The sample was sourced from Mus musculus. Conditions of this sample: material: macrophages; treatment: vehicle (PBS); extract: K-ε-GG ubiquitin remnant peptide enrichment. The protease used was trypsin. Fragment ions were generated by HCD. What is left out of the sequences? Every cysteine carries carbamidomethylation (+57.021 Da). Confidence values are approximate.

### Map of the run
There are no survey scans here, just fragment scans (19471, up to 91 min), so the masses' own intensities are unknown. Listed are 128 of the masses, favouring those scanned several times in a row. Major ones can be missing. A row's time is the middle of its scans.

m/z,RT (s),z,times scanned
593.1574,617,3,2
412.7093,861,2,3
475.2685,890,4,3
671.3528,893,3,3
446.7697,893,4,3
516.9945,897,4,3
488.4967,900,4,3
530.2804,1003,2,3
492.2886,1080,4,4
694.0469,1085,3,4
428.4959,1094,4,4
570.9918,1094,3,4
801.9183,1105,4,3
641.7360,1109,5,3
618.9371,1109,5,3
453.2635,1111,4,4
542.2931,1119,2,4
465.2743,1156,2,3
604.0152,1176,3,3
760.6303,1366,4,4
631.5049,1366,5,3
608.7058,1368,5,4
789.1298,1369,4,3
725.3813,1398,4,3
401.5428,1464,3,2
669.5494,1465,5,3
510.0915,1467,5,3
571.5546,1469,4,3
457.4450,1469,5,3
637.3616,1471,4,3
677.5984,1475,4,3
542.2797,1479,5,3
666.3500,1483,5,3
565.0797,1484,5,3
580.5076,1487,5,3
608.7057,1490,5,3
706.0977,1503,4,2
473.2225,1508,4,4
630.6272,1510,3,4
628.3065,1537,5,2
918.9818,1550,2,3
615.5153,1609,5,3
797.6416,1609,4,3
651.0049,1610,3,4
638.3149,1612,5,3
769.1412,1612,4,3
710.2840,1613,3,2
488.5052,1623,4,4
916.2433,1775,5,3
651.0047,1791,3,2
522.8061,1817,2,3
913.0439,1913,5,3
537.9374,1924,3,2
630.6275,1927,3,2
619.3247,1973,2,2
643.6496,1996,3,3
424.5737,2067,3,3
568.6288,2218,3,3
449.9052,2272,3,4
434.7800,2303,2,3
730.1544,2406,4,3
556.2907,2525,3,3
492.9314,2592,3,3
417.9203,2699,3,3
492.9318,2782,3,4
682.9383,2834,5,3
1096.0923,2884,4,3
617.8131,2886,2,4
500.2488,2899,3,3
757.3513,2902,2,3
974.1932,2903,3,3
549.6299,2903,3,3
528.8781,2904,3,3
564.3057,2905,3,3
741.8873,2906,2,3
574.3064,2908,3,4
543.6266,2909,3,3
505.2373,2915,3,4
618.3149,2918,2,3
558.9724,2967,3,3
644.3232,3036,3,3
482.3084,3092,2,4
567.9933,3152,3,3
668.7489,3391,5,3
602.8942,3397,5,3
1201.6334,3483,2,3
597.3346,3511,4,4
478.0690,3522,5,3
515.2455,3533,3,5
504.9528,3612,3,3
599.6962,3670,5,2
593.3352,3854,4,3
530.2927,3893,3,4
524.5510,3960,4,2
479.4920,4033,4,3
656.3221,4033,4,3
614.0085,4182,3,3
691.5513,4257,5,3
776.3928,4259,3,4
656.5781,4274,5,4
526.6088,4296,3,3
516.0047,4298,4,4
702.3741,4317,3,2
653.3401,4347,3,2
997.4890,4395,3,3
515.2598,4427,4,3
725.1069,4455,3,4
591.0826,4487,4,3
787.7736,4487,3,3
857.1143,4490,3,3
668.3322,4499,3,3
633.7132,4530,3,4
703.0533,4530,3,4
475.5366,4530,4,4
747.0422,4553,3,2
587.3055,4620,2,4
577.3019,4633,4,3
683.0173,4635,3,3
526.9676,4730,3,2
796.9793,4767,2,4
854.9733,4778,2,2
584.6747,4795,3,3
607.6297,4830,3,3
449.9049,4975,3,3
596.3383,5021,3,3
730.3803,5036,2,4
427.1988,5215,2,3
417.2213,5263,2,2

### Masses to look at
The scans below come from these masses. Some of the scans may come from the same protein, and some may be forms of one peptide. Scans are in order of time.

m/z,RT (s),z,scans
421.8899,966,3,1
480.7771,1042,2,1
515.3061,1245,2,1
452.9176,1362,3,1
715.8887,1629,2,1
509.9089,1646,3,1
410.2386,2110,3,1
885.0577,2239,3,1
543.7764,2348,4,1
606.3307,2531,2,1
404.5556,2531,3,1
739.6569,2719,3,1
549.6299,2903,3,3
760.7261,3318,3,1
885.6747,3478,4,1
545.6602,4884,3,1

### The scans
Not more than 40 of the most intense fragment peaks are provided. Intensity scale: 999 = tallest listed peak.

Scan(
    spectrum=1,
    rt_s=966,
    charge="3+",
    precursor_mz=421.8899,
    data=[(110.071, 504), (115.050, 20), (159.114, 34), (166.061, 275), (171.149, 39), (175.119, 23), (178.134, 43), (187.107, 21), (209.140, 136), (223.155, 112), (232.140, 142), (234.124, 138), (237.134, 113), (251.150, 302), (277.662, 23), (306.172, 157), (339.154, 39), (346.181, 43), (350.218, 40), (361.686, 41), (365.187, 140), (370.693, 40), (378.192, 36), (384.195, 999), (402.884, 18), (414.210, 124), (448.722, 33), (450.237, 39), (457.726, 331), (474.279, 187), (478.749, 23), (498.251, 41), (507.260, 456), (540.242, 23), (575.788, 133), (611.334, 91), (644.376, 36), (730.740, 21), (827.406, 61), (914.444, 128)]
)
Best match: IHVSSEHK[GG]GR
Match confidence: 0.99
Source protein: BLOC-2 complex member HPS5 (Hps5, P59438)
Peak annotations:
110.071 → imm(H)
159.114 → int VS-CO
175.119 → y(1)
187.107 → int VS
209.140 → int HV-CO
223.155 → a(2)
232.140 → y(2)
237.134 → int HV
251.150 → b(2)
306.172 → y(4)++
350.218 → b(3)
361.686 → y(5)-H2O++
370.693 → y(5)++
384.195 → y(9)+++
414.210 → y(6)++
448.722 → y(7)-H2O++
457.726 → y(7)++
474.279 → y(3)
498.251 → y(8)-H2O++
507.260 → y(8)++
575.788 → y(9)++
611.334 → y(4)
827.406 → y(6)
914.444 → y(7)

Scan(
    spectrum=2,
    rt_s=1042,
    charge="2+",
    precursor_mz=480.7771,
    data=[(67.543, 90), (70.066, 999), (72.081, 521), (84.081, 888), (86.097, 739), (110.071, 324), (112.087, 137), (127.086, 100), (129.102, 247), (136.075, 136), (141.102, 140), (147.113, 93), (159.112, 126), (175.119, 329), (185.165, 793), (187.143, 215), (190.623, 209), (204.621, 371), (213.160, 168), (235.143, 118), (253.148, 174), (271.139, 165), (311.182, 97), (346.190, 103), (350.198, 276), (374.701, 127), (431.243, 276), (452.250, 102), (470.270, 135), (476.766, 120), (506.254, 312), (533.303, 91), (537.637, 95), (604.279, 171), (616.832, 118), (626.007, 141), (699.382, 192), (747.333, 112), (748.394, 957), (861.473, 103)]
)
Best match: VIK[GG]ETTR
Match confidence: 0.95
Source protein: Mitochondrial carrier homolog 2 (Mtch2, Q791V5)
Peak annotations:
72.081 → imm(V)
86.097 → imm(L/I)
112.087 → imm(R-NH3)
175.119 → y(1)
185.165 → a(2)
213.160 → b(2)
374.701 → y(5)++
431.243 → y(6)++
506.254 → y(4)
748.394 → y(5)
861.473 → y(6)

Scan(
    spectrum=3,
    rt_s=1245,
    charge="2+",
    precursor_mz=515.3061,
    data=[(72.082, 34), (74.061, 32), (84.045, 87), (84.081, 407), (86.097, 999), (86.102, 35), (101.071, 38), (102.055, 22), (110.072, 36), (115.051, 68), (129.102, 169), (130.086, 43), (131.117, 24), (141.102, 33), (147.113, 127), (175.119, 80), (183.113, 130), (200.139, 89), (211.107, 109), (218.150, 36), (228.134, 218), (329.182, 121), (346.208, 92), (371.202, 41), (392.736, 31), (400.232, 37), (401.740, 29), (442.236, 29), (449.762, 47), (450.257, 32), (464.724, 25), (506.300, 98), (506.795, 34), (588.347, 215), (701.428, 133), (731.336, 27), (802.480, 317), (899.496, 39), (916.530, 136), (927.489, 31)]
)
Best match: LNTLK[GG]QAK
Match confidence: 0.99
Source protein: BLOC-2 complex member HPS5 (Hps5, P59438)
Peak annotations:
74.061 → imm(T)
84.045 → imm(Q-NH3)
84.081 → imm(K-NH3)
86.097 → imm(L/I)
101.071 → imm(Q)
129.102 → y(1)-H2O
130.086 → y(1)-NH3
147.113 → y(1)
200.139 → a(2)
211.107 → b(2)-NH3
218.150 → y(2)
228.134 → b(2)
329.182 → b(3)
346.208 → y(3)
371.202 → int K[GG]Q
392.736 → y(6)-H2O++
401.740 → y(6)++
449.762 → y(7)-H2O++
450.257 → y(7)-NH3++
506.300 → precursor-H2O++
506.795 → precursor-NH3++
588.347 → y(4)
701.428 → y(5)
802.480 → y(6)
899.496 → y(7)-NH3
916.530 → y(7)

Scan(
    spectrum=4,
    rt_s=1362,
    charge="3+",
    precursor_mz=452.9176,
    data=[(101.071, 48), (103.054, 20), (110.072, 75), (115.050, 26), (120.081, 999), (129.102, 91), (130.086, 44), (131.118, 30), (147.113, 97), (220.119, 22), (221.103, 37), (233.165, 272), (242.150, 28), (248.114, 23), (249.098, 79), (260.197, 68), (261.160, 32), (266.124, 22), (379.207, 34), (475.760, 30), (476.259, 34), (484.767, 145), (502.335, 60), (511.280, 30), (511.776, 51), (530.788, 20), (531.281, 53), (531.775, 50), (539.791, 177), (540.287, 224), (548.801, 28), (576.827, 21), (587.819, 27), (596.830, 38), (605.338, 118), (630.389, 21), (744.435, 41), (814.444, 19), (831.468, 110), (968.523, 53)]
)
Best match: FLQHSNQK[GG]LK
Match confidence: 0.99
Source protein: Sterol regulatory element-binding protein 1 (Srebf1, Q9WTN3)
Peak annotations:
101.071 → imm(Q)
110.072 → imm(H)
120.081 → imm(F)
129.102 → y(1)-H2O
130.086 → y(1)-NH3
147.113 → y(1)
233.165 → a(2)
242.150 → int LQ
260.197 → y(2)
261.160 → b(2)
266.124 → int QH
379.207 → int LQH
475.760 → y(7)-H2O++
476.259 → y(7)-H2O++ isotope
484.767 → y(7)++
502.335 → y(3)
539.791 → y(8)-H2O++
540.287 → y(8)-NH3++
548.801 → y(8)++
596.830 → y(9)-NH3++
605.338 → y(9)++
630.389 → y(4)
744.435 → y(5)
814.444 → y(6)-NH3
831.468 → y(6)
968.523 → y(7)

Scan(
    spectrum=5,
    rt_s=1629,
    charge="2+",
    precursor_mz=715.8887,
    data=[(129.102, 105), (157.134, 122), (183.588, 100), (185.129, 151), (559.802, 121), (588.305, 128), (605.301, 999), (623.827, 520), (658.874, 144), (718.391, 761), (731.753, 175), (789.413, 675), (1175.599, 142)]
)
Best match: LAAGSK[GG]ALGSAQSR
Match confidence: 0.90
Source protein: Sterol regulatory element-binding protein 1 (Srebf1, Q9WTN3)
Peak annotations:
157.134 → a(2)
185.129 → b(2)
559.802 → y(10)++
588.305 → y(11)++
605.301 → y(6)
623.827 → y(12)++
718.391 → y(7)
789.413 → y(8)
1175.599 → y(11)

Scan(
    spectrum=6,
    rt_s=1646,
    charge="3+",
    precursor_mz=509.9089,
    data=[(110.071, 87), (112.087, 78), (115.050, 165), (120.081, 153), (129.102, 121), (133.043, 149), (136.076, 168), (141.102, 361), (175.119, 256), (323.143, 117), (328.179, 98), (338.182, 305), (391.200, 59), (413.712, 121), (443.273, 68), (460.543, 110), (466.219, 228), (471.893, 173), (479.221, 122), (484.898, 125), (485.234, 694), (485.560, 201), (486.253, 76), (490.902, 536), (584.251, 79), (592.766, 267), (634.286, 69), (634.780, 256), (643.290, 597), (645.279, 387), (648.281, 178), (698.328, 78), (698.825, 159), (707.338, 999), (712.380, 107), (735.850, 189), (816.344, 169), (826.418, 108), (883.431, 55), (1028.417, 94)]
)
Best match: K[GG]TRPDGNCFYR
Match confidence: 0.99
Source protein: Ubiquitin thioesterase OTUB1 (Otub1, Q7TQI3)
Peak annotations:
112.087 → imm(R-NH3)
120.081 → imm(F)
133.043 → imm(C(cam))
136.076 → imm(Y)
175.119 → y(1)
323.143 → y(4)++
338.182 → y(2)
584.251 → y(9)-NH3++
592.766 → y(9)++
634.286 → y(10)-H2O++
634.780 → y(10)-NH3++
643.290 → y(10)++
645.279 → y(4)
712.380 → b(5)
816.344 → y(6)
883.431 → b(7)
1028.417 → y(8)

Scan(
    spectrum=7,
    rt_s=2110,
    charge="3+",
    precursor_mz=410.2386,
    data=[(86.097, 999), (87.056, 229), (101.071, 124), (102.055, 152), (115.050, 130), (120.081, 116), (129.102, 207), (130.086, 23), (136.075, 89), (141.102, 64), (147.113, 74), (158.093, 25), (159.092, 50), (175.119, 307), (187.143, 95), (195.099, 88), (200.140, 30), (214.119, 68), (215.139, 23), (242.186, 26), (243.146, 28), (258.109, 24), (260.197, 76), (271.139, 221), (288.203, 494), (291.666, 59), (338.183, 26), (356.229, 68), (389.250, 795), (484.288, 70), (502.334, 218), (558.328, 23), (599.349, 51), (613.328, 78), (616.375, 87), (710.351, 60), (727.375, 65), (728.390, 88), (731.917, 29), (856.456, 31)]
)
Best match: LK[GG]QENLTLR
Match confidence: 0.99
Source protein: Sterol regulatory element-binding protein 1 (Srebf1, Q9WTN3)
Peak annotations:
86.097 → imm(L/I)
87.056 → imm(N)
101.071 → imm(Q)
102.055 → imm(E)
158.093 → y(1)-NH3
175.119 → y(1)
187.143 → int LT-CO
215.139 → int LT
258.109 → int QE
288.203 → y(2)
356.229 → b(2)
389.250 → y(3)
484.288 → b(3)
502.334 → y(4)
599.349 → y(5)-NH3
613.328 → b(4)
616.375 → y(5)
710.351 → b(5)-NH3
727.375 → b(5)
728.390 → y(6)-NH3
856.456 → y(7)-NH3

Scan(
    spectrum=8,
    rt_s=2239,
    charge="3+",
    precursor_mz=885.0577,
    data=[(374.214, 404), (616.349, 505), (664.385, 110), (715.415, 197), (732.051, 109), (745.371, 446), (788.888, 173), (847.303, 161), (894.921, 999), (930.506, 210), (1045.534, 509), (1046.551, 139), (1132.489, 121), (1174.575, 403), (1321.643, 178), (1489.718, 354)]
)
Best match: ASSSGGSDSEPDSPAFEDSQVK[GG]AQR
Match confidence: 0.90
Source protein: Sterol regulatory element-binding protein 1 (Srebf1, Q9WTN3)
Peak annotations:
374.214 → y(3)
616.349 → y(4)
715.415 → y(5)
745.371 → y(12)++
788.888 → y(13)++
847.303 → b(10)-H2O
894.921 → y(15)++
930.506 → y(7)
1045.534 → y(8)
1132.489 → y(20)++
1174.575 → y(9)
1321.643 → y(10)
1489.718 → y(12)

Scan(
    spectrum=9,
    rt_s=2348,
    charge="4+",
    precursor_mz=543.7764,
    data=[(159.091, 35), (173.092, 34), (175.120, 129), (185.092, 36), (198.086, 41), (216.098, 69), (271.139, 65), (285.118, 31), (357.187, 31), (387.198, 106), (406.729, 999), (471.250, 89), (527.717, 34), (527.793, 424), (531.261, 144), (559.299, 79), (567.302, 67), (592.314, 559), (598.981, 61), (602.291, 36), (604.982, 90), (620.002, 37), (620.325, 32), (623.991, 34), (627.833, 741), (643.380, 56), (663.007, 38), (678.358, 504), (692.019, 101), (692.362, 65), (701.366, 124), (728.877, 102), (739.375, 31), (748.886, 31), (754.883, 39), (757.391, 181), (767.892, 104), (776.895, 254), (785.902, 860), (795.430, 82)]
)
Best match: AGSSGK[GG]GGTTAELEPRPTWR
Match confidence: 0.99
Source protein: Sterol regulatory element-binding protein 1 (Srebf1, Q9WTN3)
Peak annotations:
159.091 → imm(W)
173.092 → int TA
175.120 → y(1)
198.086 → b(3)-H2O
216.098 → b(3)
285.118 → b(4)-H2O
357.187 → int GK[GG]G
387.198 → int SGK[GG]
406.729 → y(6)++
471.250 → y(7)++
527.793 → y(8)++
559.299 → y(4)
592.314 → y(9)++
602.291 → b(6)
604.982 → y(15)+++
623.991 → y(16)+++
627.833 → y(10)++
678.358 → y(11)++
728.877 → y(12)++
757.391 → y(13)++
776.895 → y(14)-H2O++
785.902 → y(14)++
795.430 → y(6)-NH3

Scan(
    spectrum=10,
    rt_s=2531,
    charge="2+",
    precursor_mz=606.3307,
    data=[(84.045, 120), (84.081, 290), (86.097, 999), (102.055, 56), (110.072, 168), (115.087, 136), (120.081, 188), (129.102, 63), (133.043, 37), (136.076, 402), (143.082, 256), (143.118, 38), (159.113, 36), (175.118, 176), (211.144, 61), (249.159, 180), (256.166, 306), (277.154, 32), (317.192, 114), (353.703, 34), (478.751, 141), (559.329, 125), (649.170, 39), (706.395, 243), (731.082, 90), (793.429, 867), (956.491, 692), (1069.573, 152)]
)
Best match: AALYSFK[GG]AAR
Match confidence: 0.99
Source protein: Sterol regulatory element-binding protein 1 (Srebf1, Q9WTN3)
Peak annotations:
86.097 → imm(L/I)
115.087 → a(2)
120.081 → imm(F)
136.076 → imm(Y)
143.082 → b(2)
175.118 → y(1)
249.159 → int LY-CO
256.166 → b(3)
277.154 → int LY
317.192 → y(3)
353.703 → y(5)++
478.751 → y(7)++
559.329 → y(4)
706.395 → y(5)
793.429 → y(6)
956.491 → y(7)
1069.573 → y(8)

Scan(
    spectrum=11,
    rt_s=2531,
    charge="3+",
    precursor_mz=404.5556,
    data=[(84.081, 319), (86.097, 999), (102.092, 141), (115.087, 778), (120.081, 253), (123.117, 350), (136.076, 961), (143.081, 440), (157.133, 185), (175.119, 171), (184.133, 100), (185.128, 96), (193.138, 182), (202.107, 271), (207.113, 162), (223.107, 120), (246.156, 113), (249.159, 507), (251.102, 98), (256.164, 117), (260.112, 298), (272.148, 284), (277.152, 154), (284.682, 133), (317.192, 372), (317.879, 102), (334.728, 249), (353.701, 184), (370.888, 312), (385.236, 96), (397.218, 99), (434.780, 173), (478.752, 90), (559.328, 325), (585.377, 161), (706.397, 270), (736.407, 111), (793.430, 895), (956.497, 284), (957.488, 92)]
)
Same neutral mass as scan 10, in a different charge state and at about the same time. The peaks in common include that scan's y(1), y(3), y(4), y(5), y(5)++, y(6), y(7) and y(7)++.
Best match: AALYSFK[GG]AAR
Match confidence: 0.99
Source protein: Sterol regulatory element-binding protein 1 (Srebf1, Q9WTN3)
Peak annotations:
86.097 → imm(L/I)
115.087 → a(2)
120.081 → imm(F)
136.076 → imm(Y)
143.081 → b(2)
157.133 → int AL-CO
175.119 → y(1)
185.128 → int AL
223.107 → int YS-CO
246.156 → y(2)
249.159 → int LY-CO
251.102 → int YS
256.164 → b(3)
277.152 → int LY
317.192 → y(3)
353.701 → y(5)++
397.218 → y(6)++
478.752 → y(7)++
559.328 → y(4)
706.397 → y(5)
793.430 → y(6)
956.497 → y(7)

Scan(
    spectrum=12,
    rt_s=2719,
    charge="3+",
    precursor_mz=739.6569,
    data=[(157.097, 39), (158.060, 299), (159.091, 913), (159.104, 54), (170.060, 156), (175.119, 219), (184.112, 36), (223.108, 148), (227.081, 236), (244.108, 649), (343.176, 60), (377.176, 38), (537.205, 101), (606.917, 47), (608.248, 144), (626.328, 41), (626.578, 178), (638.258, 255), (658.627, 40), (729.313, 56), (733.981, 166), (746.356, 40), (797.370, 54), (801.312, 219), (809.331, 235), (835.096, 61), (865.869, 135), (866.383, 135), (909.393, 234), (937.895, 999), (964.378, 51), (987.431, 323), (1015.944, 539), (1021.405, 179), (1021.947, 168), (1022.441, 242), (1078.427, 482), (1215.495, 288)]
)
Best match: WGVGSICK[GG]HGGYYTCSDR
Match confidence: 0.99
Source protein: Plasma alpha-L-fucosidase (Fuca2, Q99KR8)
Peak annotations:
157.097 → int GV
159.091 → imm(W)
175.119 → y(1)
244.108 → b(2)
343.176 → b(3)
377.176 → y(3)
537.205 → y(4)
608.248 → y(10)++
638.258 → y(5)
658.627 → y(16)+++
729.313 → y(11)++
733.981 → precursor-NH3+++
801.312 → y(6)
809.331 → y(12)++
865.869 → y(13)++
909.393 → y(14)++
937.895 → y(15)++
964.378 → y(7)
987.431 → y(16)++
1015.944 → y(17)++
1021.405 → y(8)
1021.947 → b(17)++
1022.441 → b(17)++ isotope
1078.427 → y(9)
1215.495 → y(10)

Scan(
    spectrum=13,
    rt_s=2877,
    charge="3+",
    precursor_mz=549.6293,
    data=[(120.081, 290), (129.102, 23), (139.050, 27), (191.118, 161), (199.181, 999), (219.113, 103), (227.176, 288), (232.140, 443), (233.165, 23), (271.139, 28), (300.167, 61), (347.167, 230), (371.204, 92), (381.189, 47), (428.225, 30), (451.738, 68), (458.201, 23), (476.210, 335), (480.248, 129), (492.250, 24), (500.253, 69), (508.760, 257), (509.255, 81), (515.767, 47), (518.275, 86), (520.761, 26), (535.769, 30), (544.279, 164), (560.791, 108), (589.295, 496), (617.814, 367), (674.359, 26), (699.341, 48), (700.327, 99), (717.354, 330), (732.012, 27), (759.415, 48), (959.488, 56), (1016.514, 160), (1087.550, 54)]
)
Best match: no confident match

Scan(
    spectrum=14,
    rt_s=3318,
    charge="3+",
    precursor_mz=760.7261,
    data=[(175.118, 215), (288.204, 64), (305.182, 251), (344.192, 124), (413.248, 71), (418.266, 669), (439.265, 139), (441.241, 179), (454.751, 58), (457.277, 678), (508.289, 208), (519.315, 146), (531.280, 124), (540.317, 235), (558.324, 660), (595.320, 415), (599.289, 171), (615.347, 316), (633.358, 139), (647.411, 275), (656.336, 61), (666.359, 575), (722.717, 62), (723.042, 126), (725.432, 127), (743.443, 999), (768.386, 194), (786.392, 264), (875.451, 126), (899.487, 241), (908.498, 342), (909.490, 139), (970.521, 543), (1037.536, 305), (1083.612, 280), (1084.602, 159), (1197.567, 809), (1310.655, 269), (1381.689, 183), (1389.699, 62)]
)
Best match: KVESSPASLAICEK[GG]ASGYLR
Match confidence: 0.99
Source protein: Sterol regulatory element-binding protein 1 (Srebf1, Q9WTN3)
Peak annotations:
175.118 → y(1)
288.204 → y(2)
441.241 → b(9)-H2O++
454.751 → y(7)++
508.289 → y(4)
531.280 → b(5)
595.320 → y(5)
599.289 → y(9)++
666.359 → y(6)
768.386 → b(8)-H2O
786.392 → b(8)
875.451 → y(15)++
899.487 → b(9)
908.498 → y(7)
970.521 → b(10)
1037.536 → y(8)
1083.612 → b(11)
1197.567 → y(9)
1310.655 → y(10)
1381.689 → y(11)

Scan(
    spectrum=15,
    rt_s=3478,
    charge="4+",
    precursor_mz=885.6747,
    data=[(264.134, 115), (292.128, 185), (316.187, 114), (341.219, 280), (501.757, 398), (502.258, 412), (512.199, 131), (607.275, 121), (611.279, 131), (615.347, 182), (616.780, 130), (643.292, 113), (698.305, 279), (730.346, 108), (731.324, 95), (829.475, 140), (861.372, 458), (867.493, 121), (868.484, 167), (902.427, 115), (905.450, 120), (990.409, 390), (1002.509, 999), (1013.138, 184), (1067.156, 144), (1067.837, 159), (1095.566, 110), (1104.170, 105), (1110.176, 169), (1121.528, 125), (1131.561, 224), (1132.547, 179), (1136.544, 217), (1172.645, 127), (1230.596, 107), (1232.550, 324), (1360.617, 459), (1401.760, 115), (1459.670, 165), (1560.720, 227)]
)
Best match: VLQYYQESEKPEELGSVTVQK[GG]EYSSSFDR
Match confidence: 0.90
Source protein: Mitochondrial carrier homolog 2 (Mtch2, Q791V5)
Peak annotations:
264.134 → int QY-CO
292.128 → int QY
341.219 → b(3)
611.279 → y(5)
616.780 → y(9)++
698.305 → y(6)
730.346 → y(11)++
861.372 → y(7)
902.427 → y(15)++
990.409 → y(8)
1067.156 → y(26)+++
1136.544 → y(19)++
1232.550 → y(9)
1360.617 → y(10)
1459.670 → y(11)
1560.720 → y(12)

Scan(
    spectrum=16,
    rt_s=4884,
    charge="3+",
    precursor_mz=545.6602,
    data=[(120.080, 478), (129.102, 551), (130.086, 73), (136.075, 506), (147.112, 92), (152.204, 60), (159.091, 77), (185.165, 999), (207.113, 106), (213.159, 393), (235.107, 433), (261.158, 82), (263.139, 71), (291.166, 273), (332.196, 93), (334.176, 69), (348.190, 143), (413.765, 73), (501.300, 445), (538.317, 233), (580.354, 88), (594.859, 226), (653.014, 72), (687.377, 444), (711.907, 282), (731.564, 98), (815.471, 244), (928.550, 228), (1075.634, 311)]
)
Best match: LVYAIFLKWPISGK
Match confidence: 0.99
Source protein: Plasma alpha-L-fucosidase (Fuca2, Q99KR8)
Peak annotations:
120.080 → imm(F)
129.102 → y(1)-H2O
130.086 → y(1)-NH3
136.075 → imm(Y)
147.112 → y(1)
159.091 → imm(W)
185.165 → a(2)
207.113 → int YA-CO
213.159 → b(2)
235.107 → int YA
261.158 → int IF
263.139 → int VY
291.166 → y(3)
332.196 → int AIF
334.176 → int VYA
348.190 → int YAI
501.300 → y(5)
538.317 → y(9)++
594.859 → y(10)++
687.377 → y(6)
711.907 → y(12)++
815.471 → y(7)
928.550 → y(8)
1075.634 → y(9)

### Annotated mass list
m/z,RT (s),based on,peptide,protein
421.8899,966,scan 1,IHVSSEHK[GG]GR,Hps5
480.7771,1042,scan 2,VIK[GG]ETTR,Mtch2
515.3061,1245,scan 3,LNTLK[GG]QAK,Hps5
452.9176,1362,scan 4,FLQHSNQK[GG]LK,Srebf1
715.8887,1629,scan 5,LAAGSK[GG]ALGSAQSR,Srebf1
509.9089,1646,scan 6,K[GG]TRPDGNCFYR,Otub1
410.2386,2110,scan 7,LK[GG]QENLTLR,Srebf1
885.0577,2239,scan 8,ASSSGGSDSEPDSPAFEDSQVK[GG]AQR,Srebf1
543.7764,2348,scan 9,AGSSGK[GG]GGTTAELEPRPTWR,Srebf1
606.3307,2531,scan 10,AALYSFK[GG]AAR,Srebf1
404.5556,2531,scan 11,AALYSFK[GG]AAR,Srebf1
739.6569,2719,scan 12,WGVGSICK[GG]HGGYYTCSDR,Fuca2
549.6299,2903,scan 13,not assigned,-
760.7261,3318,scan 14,KVESSPASLAICEK[GG]ASGYLR,Srebf1
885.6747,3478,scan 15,VLQYYQESEKPEELGSVTVQK[GG]EYSSSFDR,Mtch2
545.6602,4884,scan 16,LVYAIFLKWPISGK,Fuca2

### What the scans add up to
- Scans 1 and 3: 2 peptides of BLOC-2 complex member HPS5 (Hps5, P59438). These scans cover residues 115-124 and 152-159 of its 1126 residues.
- Scans 2 and 15: 2 peptides of Mitochondrial carrier homolog 2 (Mtch2, Q791V5). These scans cover residues 91-126 of its 303 residues.
- Scans 4, 5, 7, 8, 9, 10, 11 and 14: 7 peptides of Sterol regulatory element-binding protein 1 (Srebf1, Q9WTN3). These scans cover residues 302-315, 366-382, 440-464, 905-914, 921-940 and 1052-1071 of its 1134 residues.
- Scans 12 and 16: 2 peptides of Plasma alpha-L-fucosidase (Fuca2, Q99KR8). These scans cover residues 257-274 and 388-401 of its 461 residues.